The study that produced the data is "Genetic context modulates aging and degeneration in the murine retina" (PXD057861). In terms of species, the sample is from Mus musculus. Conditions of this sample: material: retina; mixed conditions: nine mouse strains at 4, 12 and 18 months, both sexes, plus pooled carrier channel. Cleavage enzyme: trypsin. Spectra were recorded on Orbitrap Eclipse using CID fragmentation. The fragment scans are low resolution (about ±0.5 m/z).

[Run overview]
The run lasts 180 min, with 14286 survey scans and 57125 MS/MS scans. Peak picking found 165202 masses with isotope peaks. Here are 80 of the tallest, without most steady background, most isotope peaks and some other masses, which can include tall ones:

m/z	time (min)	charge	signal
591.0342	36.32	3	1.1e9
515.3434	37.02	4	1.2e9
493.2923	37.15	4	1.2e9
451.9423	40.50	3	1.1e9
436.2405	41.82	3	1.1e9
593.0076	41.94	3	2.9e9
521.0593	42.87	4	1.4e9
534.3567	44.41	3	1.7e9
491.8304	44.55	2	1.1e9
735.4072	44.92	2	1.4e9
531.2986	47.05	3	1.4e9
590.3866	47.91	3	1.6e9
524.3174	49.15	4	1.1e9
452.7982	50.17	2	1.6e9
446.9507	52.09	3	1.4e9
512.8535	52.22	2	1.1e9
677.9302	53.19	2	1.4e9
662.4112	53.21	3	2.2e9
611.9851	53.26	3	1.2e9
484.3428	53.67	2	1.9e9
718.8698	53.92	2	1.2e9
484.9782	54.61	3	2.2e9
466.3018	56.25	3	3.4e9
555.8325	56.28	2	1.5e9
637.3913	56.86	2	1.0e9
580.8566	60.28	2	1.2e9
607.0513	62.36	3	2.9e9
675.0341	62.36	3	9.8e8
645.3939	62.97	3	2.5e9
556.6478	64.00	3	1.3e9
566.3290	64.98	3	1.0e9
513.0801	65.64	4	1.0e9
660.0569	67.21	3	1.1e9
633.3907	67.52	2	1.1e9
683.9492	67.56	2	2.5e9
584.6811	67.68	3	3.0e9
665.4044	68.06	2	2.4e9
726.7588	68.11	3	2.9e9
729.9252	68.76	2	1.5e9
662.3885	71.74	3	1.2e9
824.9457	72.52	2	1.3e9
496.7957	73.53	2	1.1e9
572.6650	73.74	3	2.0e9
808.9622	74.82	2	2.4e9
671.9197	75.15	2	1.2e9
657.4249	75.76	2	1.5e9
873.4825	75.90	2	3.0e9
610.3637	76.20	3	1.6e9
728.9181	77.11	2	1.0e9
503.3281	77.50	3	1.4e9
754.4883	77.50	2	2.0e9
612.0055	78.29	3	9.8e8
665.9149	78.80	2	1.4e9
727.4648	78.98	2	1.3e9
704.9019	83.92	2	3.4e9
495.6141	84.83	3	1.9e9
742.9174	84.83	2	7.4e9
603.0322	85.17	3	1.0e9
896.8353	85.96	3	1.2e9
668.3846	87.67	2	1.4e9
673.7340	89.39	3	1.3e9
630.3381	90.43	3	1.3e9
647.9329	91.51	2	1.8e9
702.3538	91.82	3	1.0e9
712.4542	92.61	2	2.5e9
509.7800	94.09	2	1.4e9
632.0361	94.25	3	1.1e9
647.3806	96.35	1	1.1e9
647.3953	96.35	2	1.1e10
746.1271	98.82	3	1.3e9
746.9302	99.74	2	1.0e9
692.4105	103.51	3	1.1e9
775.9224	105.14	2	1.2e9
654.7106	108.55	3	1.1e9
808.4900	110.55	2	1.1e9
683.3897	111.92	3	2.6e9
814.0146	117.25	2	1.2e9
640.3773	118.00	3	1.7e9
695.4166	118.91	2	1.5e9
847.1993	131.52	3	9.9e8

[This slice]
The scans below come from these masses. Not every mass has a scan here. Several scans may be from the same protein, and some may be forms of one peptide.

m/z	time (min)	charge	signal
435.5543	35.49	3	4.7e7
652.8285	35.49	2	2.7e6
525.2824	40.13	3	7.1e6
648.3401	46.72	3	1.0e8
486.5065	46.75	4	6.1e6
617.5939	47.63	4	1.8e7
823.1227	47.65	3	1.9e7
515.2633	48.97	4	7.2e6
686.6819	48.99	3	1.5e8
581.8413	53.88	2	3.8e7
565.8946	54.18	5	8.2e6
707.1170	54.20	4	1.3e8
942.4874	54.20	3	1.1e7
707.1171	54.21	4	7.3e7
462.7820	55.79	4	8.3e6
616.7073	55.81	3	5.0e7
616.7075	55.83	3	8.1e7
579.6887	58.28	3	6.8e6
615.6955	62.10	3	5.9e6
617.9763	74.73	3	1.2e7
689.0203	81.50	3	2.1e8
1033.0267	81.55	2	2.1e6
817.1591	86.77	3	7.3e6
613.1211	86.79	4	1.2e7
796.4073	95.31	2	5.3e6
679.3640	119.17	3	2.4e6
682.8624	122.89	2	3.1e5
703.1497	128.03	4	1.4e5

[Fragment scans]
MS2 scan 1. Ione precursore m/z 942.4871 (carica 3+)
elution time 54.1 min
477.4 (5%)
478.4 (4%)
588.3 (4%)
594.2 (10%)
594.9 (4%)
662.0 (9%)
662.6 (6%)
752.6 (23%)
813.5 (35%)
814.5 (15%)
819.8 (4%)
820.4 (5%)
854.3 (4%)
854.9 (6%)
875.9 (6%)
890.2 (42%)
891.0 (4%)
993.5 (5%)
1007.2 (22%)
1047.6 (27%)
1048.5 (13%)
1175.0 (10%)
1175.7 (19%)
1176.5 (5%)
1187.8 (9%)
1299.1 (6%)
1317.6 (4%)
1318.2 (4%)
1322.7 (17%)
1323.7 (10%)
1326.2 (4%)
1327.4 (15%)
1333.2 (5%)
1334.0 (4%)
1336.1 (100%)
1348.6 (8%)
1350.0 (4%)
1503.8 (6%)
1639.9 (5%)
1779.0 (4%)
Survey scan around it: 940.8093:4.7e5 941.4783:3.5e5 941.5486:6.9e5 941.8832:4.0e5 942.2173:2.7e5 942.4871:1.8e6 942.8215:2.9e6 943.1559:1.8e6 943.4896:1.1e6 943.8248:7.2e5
Identified fragments: y7+ at 813.5, y9+ +PH at 1047.6, y11+ +GA at 1175.7, y12+ +F at 1322.7, y12++ at 662.0, y18++ at 1175.0, b2+ +[+304.2071]-GD at 477.4, b5+ +YK[+304.2071]D at 1187.8, b5++ at 594.2, b8+ +NSD at 1503.8, b8++ at 752.6, b10++ +FG at 854.3, b11+ +A at 1779.0, b11++ at 890.2, b13++ +PH at 1007.2, b19++ at 1326.2, y7+ isotope at 814.5, y9+ isotope at 1048.5, y11+ isotope at 1176.5, y12+ isotope at 1323.7
What it could be:
#1 [+304.2071]-GDYK[+304.2071]DNSDFGAPHPQVQSVR: 0.90
From: Beta-crystallin B2 (Crybb2, P62696)

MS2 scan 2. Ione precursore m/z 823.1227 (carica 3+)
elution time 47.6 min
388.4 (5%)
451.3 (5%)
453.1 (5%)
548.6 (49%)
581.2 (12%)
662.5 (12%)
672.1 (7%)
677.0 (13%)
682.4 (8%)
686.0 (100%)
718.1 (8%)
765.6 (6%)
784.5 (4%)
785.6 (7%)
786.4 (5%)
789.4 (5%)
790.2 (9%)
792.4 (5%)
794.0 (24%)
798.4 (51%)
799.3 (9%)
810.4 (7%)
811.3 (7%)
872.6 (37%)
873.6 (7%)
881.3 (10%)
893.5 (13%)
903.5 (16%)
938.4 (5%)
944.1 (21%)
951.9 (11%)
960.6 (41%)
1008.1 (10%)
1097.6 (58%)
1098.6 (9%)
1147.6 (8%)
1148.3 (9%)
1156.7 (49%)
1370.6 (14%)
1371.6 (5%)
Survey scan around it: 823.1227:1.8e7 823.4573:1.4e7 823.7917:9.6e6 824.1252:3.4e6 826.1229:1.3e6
Identified fragments: y1+ +K[+304.2071] at 451.3, y2+ +P at 548.6, y3+ +N at 662.5, y4++ +L at 388.4, y5+ +P at 872.6, y7+ +PQ at 1097.6, y8++ +K[+304.2071] at 765.6, y9++ +G at 794.0, y11++ +QA at 893.5, y12++ +T at 944.1, y13++ +Q at 1008.1, y14+++ +H at 718.1, b4+ at 453.1, b5+ +Q at 581.2, b6+ +T at 682.4, b7+ +Q at 810.4, b8+ +A at 881.3, b9+ +G at 938.4, b10+ +K[+304.2071] at 1370.6, b10++ at 686.0, b12++ +PQ at 798.4, b14++ +PL at 903.5, b15++ +N at 960.6, b7-H2O+ at 792.4, b10-H2O++ at 677.0, b12-H2O++ at 789.4, b15-H2O++ or b15-NH3++ at 951.9, y5+ isotope at 873.6, y7+ isotope at 1098.6, b10+ isotope at 1371.6
What it could be:
#1 [+42.0106]-ASDHQTQAGK[+304.2071]PQPLNPK[+304.2071]: 0.99
From: Beta-crystallin B2 (Crybb2, P62696)

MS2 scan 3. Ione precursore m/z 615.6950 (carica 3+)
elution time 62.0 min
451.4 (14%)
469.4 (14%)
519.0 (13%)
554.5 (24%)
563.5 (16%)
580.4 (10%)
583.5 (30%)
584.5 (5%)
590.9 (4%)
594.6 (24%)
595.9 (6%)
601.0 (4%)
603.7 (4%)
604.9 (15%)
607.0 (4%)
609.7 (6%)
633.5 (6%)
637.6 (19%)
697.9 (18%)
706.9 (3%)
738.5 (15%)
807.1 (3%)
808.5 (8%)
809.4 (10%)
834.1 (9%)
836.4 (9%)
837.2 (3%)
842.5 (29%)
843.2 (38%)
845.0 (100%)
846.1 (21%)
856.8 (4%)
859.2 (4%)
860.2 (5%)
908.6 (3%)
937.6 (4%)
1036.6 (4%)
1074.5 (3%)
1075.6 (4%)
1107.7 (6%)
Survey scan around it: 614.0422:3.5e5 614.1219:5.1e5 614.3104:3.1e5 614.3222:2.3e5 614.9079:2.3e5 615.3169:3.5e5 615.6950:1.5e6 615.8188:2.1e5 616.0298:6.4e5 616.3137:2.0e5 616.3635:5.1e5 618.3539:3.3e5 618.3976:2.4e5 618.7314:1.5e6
Identified fragments: y1+ +K[+304.2071] at 451.4, y2+ +E at 580.4, y3+ +G at 637.6, y4+ +T at 738.5, y5+ +A at 809.4, y6+ +V at 908.6, b4+ at 808.5, b5+ +E at 937.6, b5++ at 469.4, b6+ +V at 1036.6, b6++ at 519.0, b7+ +A at 1107.7, b7++ at 554.5, b8++ +T at 604.9, b9++ +G at 633.5, b10++ +E at 697.9, y2-NH3+ at 563.5, b8-H2O++ at 595.9
What it could be:
#1 [+304.2071]-RYLAEVATGEK[+304.2071]: 0.99
From: 14-3-3 protein gamma (Ywhag, P61982)

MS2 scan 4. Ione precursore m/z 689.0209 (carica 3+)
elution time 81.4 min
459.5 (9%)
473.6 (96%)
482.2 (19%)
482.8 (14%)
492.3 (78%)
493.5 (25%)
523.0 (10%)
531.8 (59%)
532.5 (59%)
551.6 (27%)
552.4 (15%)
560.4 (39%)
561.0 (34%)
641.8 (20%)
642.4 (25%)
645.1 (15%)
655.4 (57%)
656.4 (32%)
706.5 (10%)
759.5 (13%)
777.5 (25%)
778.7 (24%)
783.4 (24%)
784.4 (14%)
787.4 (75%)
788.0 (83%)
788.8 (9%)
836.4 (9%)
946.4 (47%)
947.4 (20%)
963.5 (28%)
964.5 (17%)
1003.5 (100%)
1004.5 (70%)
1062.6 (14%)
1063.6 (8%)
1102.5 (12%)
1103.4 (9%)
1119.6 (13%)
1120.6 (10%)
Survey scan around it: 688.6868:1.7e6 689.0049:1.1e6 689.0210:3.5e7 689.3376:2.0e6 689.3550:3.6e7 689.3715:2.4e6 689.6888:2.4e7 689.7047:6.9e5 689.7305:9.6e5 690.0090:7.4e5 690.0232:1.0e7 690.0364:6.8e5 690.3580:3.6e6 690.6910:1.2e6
Identified fragments: y4+ at 492.3, y5+ +Y at 655.4, y6+ +Q at 783.4, y7++ +Y at 473.6, y8+ +G at 1003.5, y9+ +V at 1102.5, y10++ +W at 645.1, b5+ at 777.5, b6+ +W at 963.5, b7+ +V at 1062.6, b7++ at 531.8, b8+ +G at 1119.6, b8++ at 560.4, b9++ +Y at 641.8, b11++ +QY at 787.4, b5-H2O+ at 759.5, b7-H2O++ at 523.0, y7+ or b14++ at 946.4, y4+ isotope at 493.5, y5+ isotope at 656.4, y6+ isotope at 784.4, b6+ isotope at 964.5, y8+ isotope at 1004.5, b7+ isotope at 1063.6, y9+ isotope at 1103.4, b8+ isotope at 1120.6
What it could be:
#1 [+304.2071]-VQSGTWVGYQYPGYR: 0.99
From: Beta-crystallin B2 (Crybb2, P62696)

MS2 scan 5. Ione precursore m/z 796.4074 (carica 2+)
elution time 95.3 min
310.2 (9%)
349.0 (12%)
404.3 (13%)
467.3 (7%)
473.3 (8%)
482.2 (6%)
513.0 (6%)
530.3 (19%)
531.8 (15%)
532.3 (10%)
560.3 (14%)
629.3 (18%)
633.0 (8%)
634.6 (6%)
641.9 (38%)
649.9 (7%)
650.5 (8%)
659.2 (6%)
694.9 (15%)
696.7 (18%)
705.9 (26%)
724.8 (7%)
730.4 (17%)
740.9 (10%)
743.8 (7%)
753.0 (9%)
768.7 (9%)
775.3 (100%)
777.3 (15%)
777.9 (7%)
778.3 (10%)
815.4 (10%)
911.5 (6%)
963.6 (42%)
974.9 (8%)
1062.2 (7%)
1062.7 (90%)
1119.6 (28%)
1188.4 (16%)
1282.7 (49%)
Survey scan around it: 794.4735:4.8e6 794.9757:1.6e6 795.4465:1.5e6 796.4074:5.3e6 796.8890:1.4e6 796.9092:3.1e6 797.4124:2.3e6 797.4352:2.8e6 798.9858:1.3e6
Against scan 4, the neutral mass is about 473.24 Da lighter. The peaks in common include that scan's b5+, b6+, b7+ and b8+. Moved by the same mass: that scan's y6+ to 310.2 (y2+ here), y8+ to 530.3 (y4+ here), y9+ to 629.3 (y5+ here).
Identified fragments: y2+ +QY at 310.2, y3+ +Y at 473.3, y4+ +G at 530.3, y5+ +V at 629.3, y6+ +W at 815.4, y10+ at 1188.4, b1+ +[+304.2071]-V at 404.3, b2+ +Q at 532.3, b5+ +SGT at 777.3, b6+ +W at 963.6, b7+ +V at 1062.7, b8+ +G at 1119.6, b9+ +Y at 1282.7, b4-NH3+ at 659.2
What it could be:
#1 [+304.2071]-VQSGTWVGYQY: 0.99
From: Beta-crystallin B2 (Crybb2, P62696)

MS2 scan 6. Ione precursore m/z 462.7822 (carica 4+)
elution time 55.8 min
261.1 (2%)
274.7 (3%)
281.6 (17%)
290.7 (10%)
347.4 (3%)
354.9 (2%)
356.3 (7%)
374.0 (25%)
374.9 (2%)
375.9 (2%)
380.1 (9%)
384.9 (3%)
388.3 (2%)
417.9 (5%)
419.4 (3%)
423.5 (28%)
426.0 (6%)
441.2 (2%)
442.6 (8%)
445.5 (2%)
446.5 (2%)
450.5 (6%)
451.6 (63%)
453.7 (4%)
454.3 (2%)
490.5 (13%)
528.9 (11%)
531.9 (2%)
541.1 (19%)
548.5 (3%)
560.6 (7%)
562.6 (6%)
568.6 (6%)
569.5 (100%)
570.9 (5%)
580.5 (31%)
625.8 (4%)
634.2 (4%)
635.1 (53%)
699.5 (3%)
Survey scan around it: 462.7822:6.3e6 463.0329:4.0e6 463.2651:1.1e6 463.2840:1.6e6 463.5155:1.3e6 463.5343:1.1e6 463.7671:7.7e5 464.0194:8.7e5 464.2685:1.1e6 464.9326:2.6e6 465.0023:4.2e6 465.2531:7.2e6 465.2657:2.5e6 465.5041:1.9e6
Identified fragments: y1+ +K[+304.2071] at 451.6, y2+ +E at 580.5, y4++ +GM at 384.9, b3++ +[+304.2071]-LK[+304.2071]E at 490.5, b4++ +T at 541.1, b5++ +G at 569.5, b6++ +M at 635.1, b7++ +E at 699.5
What it could be:
#1 [+304.2071]-LK[+304.2071]ETGMEK[+304.2071]: 0.99
From: Beta-crystallin B2 (Crybb2, P62696)

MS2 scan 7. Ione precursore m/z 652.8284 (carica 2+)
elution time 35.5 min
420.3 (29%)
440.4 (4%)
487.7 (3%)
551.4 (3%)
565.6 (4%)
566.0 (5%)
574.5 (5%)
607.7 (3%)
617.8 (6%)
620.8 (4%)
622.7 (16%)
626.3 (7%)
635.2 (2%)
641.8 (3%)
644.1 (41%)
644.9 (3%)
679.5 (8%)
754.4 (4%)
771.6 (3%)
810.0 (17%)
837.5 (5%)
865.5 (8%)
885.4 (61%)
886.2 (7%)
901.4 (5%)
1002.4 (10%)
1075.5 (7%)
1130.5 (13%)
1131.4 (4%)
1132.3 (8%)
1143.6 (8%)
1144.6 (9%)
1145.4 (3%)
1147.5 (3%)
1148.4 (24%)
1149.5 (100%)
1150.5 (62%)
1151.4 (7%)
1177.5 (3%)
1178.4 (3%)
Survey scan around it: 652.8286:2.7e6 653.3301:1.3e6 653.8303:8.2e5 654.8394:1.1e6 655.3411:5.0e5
Identified fragments: y3+ +HQR at 440.4, y4+ +W at 626.3, y5+ +Q at 754.4, y6+ +M at 885.4, b1+ +[+304.2071]-D at 420.3, b2+ +M at 551.4, b3+ +Q at 679.5, b4+ +W at 865.5, b5+ +H at 1002.4, b6+ +Q at 1130.5, a4+ at 837.5, prec-H2O++ at 644.1, y6+ isotope at 886.2, b6+ isotope at 1131.4
What it could be:
#1 [+304.2071]-DMQWHQR: 0.99
From: Beta-crystallin B2 (Crybb2, P62696)

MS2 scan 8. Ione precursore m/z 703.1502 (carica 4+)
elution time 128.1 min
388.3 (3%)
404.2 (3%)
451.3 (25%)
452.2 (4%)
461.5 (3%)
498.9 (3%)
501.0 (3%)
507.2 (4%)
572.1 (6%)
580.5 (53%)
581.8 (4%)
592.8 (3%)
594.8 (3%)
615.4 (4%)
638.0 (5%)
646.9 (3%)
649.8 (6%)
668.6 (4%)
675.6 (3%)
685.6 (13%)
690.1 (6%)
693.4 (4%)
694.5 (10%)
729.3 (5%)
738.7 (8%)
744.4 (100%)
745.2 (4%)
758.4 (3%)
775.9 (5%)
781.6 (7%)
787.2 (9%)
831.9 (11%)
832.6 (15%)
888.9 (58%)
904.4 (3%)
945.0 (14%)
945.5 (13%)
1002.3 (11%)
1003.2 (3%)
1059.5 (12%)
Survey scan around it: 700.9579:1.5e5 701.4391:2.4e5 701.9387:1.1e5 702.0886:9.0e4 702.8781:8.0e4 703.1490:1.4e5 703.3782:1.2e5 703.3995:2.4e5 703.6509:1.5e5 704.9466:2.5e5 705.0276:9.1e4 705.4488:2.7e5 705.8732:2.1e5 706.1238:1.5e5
Identified fragments: y1+ +K[+304.2071] at 451.3, y2+ +E at 580.5, y3+ +L at 693.4, y4++ +N at 404.2, b6++ at 498.9, b10++ at 758.4, b11++ +F at 831.9, b12++ +I at 888.9, b13++ +L at 945.0, b14++ +N at 1002.3, b15++ +N at 1059.5, y1+ isotope at 452.2
What it could be:
#1 [+304.2071]-TQLLHVFQEDFILNNLEK[+304.2071]: 0.99
From: DmX-like protein 1 (Dmxl1, Q6PNC0)

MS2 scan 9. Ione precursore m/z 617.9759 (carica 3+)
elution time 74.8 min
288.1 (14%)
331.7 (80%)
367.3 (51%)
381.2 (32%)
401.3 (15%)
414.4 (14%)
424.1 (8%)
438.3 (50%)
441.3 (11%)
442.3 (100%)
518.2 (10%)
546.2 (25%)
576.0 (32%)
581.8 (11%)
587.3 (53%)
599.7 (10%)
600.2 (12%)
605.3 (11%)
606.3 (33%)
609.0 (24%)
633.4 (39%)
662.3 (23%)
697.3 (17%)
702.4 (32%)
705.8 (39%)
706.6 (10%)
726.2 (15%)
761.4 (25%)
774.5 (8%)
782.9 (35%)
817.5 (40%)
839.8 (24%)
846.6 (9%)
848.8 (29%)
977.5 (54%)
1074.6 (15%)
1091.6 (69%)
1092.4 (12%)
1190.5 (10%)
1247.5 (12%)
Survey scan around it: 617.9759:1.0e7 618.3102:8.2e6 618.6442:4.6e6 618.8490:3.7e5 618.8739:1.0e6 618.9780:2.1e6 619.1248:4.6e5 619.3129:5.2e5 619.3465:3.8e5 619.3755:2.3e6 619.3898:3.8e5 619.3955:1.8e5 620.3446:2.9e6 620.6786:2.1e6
Identified fragments: y2+ +LR at 288.1, y3+ +L at 401.3, y4+ +W at 587.3, y5+ +D at 702.4, y6+ +D at 817.5, y7+ +C[+57.0215] at 977.5, y8+ +N at 1091.6, y8++ at 546.2, y9+ +V at 1190.5, y11++ +YG at 705.8, b1+ +[+304.2071]-H at 442.3, b2+ +Y at 605.3, b3+ +G at 662.3, b3++ at 331.7, b4+ +V at 761.4, b4++ at 381.2, b5++ +N at 438.3, b6++ +C[+57.0215] at 518.2, b7++ +D at 576.0, b8++ +D at 633.4, b9++ +W at 726.2, b10++ +L at 782.9, b11++ +L at 839.8, a1+ at 414.4, y11-NH3++ or y11-H2O++ at 697.3, y10+ or b8-H2O+ at 1247.5, y8+ isotope at 1092.4
What it could be:
#1 [+304.2071]-HYGVNC[+57.0215]DDWLLR: 0.99
From: Synaptojanin-1 (Synj1, Q8CHC4)

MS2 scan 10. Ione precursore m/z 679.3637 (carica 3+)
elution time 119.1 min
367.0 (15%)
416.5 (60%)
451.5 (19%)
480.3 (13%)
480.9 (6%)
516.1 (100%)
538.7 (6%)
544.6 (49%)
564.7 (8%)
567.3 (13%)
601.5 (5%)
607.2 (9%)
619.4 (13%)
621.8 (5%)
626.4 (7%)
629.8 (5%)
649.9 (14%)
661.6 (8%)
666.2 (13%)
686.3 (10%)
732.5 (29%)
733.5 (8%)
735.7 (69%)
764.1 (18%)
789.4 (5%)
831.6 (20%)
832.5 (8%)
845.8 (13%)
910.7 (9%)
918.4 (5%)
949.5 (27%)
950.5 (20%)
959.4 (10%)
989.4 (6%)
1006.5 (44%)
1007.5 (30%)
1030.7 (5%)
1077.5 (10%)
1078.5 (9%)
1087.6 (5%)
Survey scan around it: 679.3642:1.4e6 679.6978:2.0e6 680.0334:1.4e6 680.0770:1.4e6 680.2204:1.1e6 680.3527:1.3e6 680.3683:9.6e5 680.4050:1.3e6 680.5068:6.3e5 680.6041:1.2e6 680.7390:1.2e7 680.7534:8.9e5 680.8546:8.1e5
Identified fragments: y5+ at 567.3, y6+ +V at 666.2, y8+ +PW at 949.5, y9+ +G at 1006.5, y10+ +A at 1077.5, b4+ at 619.4, b5+ +L at 732.5, b5++ at 367.0, b6+ +V at 831.6, b6++ at 416.5, b8+ +QA at 1030.7, b8++ at 516.1, b9+ +G at 1087.6, b9++ at 544.6, b11++ +PW at 686.3, b12++ +V at 735.7, b13++ +G at 764.1, b14++ +Y at 845.8, y9-NH3+ at 989.4, b4-H2O+ at 601.5, b5+ isotope at 733.5, b6+ isotope at 832.5, y8+ isotope at 950.5, y9+ isotope at 1007.5
What it could be:
#1 [+304.2071]-AGSVLVQAGPWVGYEQA: 0.99
From: Beta-crystallin B2 (Crybb2, P62696)

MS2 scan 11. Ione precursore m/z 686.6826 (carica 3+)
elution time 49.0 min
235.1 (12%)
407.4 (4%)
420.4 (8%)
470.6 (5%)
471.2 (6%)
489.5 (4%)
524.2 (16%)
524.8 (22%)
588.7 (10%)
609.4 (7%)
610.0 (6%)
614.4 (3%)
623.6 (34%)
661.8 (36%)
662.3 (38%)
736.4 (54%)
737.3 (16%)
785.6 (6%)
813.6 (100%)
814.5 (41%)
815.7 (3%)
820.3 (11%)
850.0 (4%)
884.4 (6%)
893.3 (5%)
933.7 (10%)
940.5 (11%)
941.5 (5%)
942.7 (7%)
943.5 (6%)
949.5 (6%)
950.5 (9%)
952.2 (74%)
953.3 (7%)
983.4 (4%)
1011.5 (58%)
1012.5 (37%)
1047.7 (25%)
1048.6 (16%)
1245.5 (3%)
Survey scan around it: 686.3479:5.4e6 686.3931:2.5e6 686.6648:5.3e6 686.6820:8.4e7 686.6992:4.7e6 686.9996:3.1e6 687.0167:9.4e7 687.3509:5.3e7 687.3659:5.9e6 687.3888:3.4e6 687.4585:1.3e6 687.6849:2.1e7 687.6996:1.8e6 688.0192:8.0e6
Compared with scan 1, the neutral mass is about 767.41 Da lighter. Shared peaks include that scan's y7+, y9+ and y12++. Moved by the same mass, divided by the ion's charge: scan 1's b5+ to 420.4 (b1+ here), b11+ to 1011.5 (b7+ here), b13++ to 623.6 (b9++ here), b19++ to 942.7 (b15++ here).
Identified fragments: y4+ at 489.5, y7+ +PQV at 813.6, y7++ at 407.4, y8+ +H at 950.5, y9+ +P at 1047.7, y9++ at 524.2, y11++ +GA at 588.7, y12++ +F at 662.3, y15++ +NSD at 820.3, b1+ +[+304.2071]-D at 420.4, b6+ at 940.5, b7+ +A at 1011.5, b9+ +PH at 1245.5, b9++ at 623.6, b12++ +PQV at 785.6, b14++ +QS at 893.3, b15++ +V at 942.7, b9-H2O++ at 614.4, b15-H2O++ at 933.7, b4+ or b11++ at 736.4, y7+ isotope at 814.5, b6+ isotope at 941.5, b7+ isotope at 1012.5, y9+ isotope at 1048.6
What it could be:
#1 [+304.2071]-DNSDFGAPHPQVQSVR: 0.99
From: Beta-crystallin B2 (Crybb2, P62696)

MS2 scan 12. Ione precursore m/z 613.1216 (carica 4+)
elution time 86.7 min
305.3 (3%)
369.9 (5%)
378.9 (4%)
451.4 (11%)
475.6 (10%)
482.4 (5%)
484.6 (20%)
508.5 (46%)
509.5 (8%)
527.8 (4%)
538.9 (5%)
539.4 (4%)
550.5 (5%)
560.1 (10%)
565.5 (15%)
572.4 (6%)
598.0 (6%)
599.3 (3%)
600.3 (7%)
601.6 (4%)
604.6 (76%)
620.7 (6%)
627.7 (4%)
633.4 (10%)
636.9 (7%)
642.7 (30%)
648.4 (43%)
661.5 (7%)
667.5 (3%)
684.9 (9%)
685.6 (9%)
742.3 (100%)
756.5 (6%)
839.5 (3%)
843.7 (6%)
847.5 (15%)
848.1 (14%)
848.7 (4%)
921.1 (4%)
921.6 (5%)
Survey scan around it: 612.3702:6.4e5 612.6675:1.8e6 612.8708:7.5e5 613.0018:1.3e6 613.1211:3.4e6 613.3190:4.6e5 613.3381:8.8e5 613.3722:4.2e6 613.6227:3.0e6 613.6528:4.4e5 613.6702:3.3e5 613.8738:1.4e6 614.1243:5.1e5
Identified fragments: y1+ +K[+304.2071] at 451.4, y2+ +G at 508.5, y3++ +T at 305.3, y4+ +F at 756.5, y4++ at 378.9, y6++ +PN at 484.6, b3++ +[+304.2071]-K[+304.2071]II at 482.4, b6++ +LYE at 684.9, b7++ +N at 742.3, b9++ +PN at 847.5, b10++ +F at 921.1, y6-H2O++ at 475.6, y2+ isotope at 509.5
What it could be:
#1 [+304.2071]-K[+304.2071]IILYENPNFTGK[+304.2071]: 0.99
From: Beta-crystallin B2 (Crybb2, P62696)

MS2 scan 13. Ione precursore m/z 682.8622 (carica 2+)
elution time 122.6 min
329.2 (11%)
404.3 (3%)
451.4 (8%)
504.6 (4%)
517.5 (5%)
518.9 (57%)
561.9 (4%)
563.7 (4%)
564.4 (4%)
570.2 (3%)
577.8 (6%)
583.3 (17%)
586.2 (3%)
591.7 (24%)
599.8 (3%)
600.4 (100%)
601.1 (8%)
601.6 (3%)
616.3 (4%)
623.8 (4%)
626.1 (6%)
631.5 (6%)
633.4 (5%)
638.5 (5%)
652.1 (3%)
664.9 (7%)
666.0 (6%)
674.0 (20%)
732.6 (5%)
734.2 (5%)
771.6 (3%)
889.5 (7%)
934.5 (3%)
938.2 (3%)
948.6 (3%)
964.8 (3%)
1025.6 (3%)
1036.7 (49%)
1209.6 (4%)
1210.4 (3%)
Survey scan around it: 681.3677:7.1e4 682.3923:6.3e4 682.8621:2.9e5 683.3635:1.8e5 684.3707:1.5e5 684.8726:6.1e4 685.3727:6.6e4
Identified fragments: y2+ +YF at 329.2, y6+ at 734.2, b1+ +[+304.2071]-V at 404.3, b2+ +L at 517.5, b3+ +N at 631.5, b6+ +SGN at 889.5, b7+ +F at 1036.7, prec-H2O++ at 674.0
What it could be:
#1 [+304.2071]-VLNSGNFYF: 0.99
From: Synaptojanin-1 (Synj1, Q8CHC4)

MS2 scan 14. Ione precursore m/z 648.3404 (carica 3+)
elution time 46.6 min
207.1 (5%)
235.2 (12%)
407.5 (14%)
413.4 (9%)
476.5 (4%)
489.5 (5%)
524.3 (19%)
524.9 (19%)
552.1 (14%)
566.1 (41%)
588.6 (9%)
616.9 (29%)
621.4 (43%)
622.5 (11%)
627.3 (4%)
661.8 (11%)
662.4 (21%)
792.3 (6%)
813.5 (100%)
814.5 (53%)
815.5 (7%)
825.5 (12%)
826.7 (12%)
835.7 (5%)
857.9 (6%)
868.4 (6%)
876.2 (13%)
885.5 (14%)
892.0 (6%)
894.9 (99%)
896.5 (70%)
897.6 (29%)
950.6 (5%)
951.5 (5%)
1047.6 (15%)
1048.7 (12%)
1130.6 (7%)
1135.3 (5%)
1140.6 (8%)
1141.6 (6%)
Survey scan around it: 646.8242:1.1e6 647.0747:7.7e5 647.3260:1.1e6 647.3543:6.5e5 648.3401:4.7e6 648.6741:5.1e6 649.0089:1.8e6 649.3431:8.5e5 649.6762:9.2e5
Against scan 11, the neutral mass is about 115.03 Da lighter. Shared peaks include scan 11's y7+, y7++, y8+, y9+, y9++ and y11++. Shifted by that mass, divided by the ion's charge: scan 11's b6+ to 825.5 (b5+ here), b7+ to 896.5 (b6+ here), b9+ to 1130.6 (b8+ here), b9++ to 566.1 (b8++ here), b14++ to 835.7 (b13++ here).
Identified fragments: y7+ at 813.5, y7++ at 407.5, y8+ +H at 950.6, y9+ +P at 1047.6, y9++ at 524.3, y11++ +GA at 588.6, y12++ +F at 661.8, b3+ +[+304.2071]-NSD at 621.4, b5+ +FG at 825.5, b5++ at 413.4, b6+ +A at 896.5, b8+ +PH at 1130.6, b8++ at 566.1, b13++ at 835.7, b14-H2O++ at 876.2, a6+ at 868.4, b3+ isotope at 622.5, y7+ isotope at 814.5, b6+ isotope at 897.6, y9+ isotope at 1048.7
What it could be:
#1 [+304.2071]-NSDFGAPHPQVQSVR: 0.99
From: Beta-crystallin B2 (Crybb2, P62696)

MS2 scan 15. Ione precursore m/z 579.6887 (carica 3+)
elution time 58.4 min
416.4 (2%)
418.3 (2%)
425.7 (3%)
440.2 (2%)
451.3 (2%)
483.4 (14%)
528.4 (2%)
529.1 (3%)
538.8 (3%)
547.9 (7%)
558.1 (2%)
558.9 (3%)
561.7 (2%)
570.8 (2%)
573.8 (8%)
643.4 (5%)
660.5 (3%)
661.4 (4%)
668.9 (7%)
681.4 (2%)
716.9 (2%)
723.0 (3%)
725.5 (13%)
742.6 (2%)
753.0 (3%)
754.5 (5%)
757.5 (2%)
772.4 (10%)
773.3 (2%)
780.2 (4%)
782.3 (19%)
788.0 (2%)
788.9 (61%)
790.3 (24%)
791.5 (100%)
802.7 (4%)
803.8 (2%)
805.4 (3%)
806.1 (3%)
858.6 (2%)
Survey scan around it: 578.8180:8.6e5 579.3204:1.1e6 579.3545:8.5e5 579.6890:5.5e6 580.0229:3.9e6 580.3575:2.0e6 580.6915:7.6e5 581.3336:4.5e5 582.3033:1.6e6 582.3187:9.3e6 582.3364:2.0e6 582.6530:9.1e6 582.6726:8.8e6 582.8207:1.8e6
Identified fragments: y6+ at 643.4, y7+ +E at 772.4, b3++ +[+304.2071]-LK[+304.2071]D at 483.4, b7++ at 668.9, b8++ +L at 725.5, b9++ +I at 782.3, y7+ isotope at 773.3
What it could be:
#1 [+304.2071]-LK[+304.2071]DENGALIR: 0.98
From: Protein phosphatase 1 regulatory subunit 12A (Ppp1r12a, Q9DBR7) (or a close relative)

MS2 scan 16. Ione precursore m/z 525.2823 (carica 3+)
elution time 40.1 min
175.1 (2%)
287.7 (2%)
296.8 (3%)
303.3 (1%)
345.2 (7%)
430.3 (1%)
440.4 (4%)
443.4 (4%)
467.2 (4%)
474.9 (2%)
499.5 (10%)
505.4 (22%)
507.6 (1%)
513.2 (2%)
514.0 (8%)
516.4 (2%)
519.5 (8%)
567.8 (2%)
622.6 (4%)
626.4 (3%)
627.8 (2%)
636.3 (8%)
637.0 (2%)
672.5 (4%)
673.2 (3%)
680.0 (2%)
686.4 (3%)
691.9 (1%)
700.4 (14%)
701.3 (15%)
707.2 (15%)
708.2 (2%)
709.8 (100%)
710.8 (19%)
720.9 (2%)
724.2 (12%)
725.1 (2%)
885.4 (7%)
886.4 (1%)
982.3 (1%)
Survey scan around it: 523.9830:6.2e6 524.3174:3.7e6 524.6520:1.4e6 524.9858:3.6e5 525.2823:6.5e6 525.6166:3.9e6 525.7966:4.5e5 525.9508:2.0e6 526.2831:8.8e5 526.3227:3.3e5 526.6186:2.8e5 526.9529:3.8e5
Compared with scan 7, this peptide measures about 269.18 Da heavier. Shared peaks include scan 7's y3+, y4+ and y6+.
Identified fragments: y1+ +R at 175.1, y3+ +HQ at 440.4, y4+ +W at 626.4, y6+ +MQ at 885.4, y6++ at 443.4, b2++ +[+304.2071]-IR at 287.7, b3++ +D at 345.2, b5++ +MQ at 474.9, b6++ +W at 567.8, b7++ +H at 636.3, b8++ +Q at 700.4, b3-NH3+ at 672.5, prec-H2O+++ at 519.5, y6+ isotope at 886.4
What it could be:
#1 [+304.2071]-IRDMQWHQR: 0.99
From: Beta-crystallin B2 (Crybb2, P62696)

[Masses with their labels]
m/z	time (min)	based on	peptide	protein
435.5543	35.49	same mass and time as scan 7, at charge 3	[+304.2071]-DMQWHQR	Crybb2
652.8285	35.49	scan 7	[+304.2071]-DMQWHQR	Crybb2
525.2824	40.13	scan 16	[+304.2071]-IRDMQWHQR	Crybb2
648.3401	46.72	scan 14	[+304.2071]-NSDFGAPHPQVQSVR	Crybb2
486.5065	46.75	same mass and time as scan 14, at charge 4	[+304.2071]-NSDFGAPHPQVQSVR	Crybb2
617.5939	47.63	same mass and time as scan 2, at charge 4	[+42.0106]-ASDHQTQAGK[+304.2071]PQPLNPK[+304.2071]	Crybb2
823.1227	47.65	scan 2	[+42.0106]-ASDHQTQAGK[+304.2071]PQPLNPK[+304.2071]	Crybb2
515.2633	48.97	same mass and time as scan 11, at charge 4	[+304.2071]-DNSDFGAPHPQVQSVR	Crybb2
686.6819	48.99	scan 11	[+304.2071]-DNSDFGAPHPQVQSVR	Crybb2
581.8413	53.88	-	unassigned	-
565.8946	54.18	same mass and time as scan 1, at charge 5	[+304.2071]-GDYK[+304.2071]DNSDFGAPHPQVQSVR	Crybb2
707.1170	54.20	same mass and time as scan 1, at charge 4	[+304.2071]-GDYK[+304.2071]DNSDFGAPHPQVQSVR	Crybb2
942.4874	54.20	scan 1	[+304.2071]-GDYK[+304.2071]DNSDFGAPHPQVQSVR	Crybb2
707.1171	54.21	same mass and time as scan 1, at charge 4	[+304.2071]-GDYK[+304.2071]DNSDFGAPHPQVQSVR	Crybb2
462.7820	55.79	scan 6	[+304.2071]-LK[+304.2071]ETGMEK[+304.2071]	Crybb2
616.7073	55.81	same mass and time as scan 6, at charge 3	[+304.2071]-LK[+304.2071]ETGMEK[+304.2071]	Crybb2
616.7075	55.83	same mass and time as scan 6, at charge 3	[+304.2071]-LK[+304.2071]ETGMEK[+304.2071]	Crybb2
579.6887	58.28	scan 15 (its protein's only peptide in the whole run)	[+304.2071]-LK[+304.2071]DENGALIR	Ppp1r12a (or a close relative) (rests on one peptide)
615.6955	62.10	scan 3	[+304.2071]-RYLAEVATGEK[+304.2071]	Ywhag
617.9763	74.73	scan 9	[+304.2071]-HYGVNC[+57.0215]DDWLLR	Synj1
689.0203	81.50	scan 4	[+304.2071]-VQSGTWVGYQYPGYR	Crybb2
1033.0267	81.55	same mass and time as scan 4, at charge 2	[+304.2071]-VQSGTWVGYQYPGYR	Crybb2
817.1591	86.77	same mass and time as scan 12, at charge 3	[+304.2071]-K[+304.2071]IILYENPNFTGK[+304.2071]	Crybb2
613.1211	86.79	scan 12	[+304.2071]-K[+304.2071]IILYENPNFTGK[+304.2071]	Crybb2
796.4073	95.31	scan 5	[+304.2071]-VQSGTWVGYQY	Crybb2
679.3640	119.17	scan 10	[+304.2071]-AGSVLVQAGPWVGYEQA	Crybb2
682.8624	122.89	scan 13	[+304.2071]-VLNSGNFYF	Synj1
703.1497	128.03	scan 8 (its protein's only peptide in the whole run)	[+304.2071]-TQLLHVFQEDFILNNLEK[+304.2071]	Dmxl1 (rests on one peptide)

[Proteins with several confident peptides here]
- Scans 1, 2, 4, 5, 6, 7, 10, 11, 12, 14 and 16: 11 peptides of Beta-crystallin B2 (Crybb2, P62696). These scans cover residues 2-18, 41-65, 108-120, 146-160, 169-188 and 190-198 of its 205 residues.
- Scans 9 and 13: 2 peptides of Synaptojanin-1 (Synj1, Q8CHC4). These scans cover residues 122-130 and 170-181 of its 1574 residues.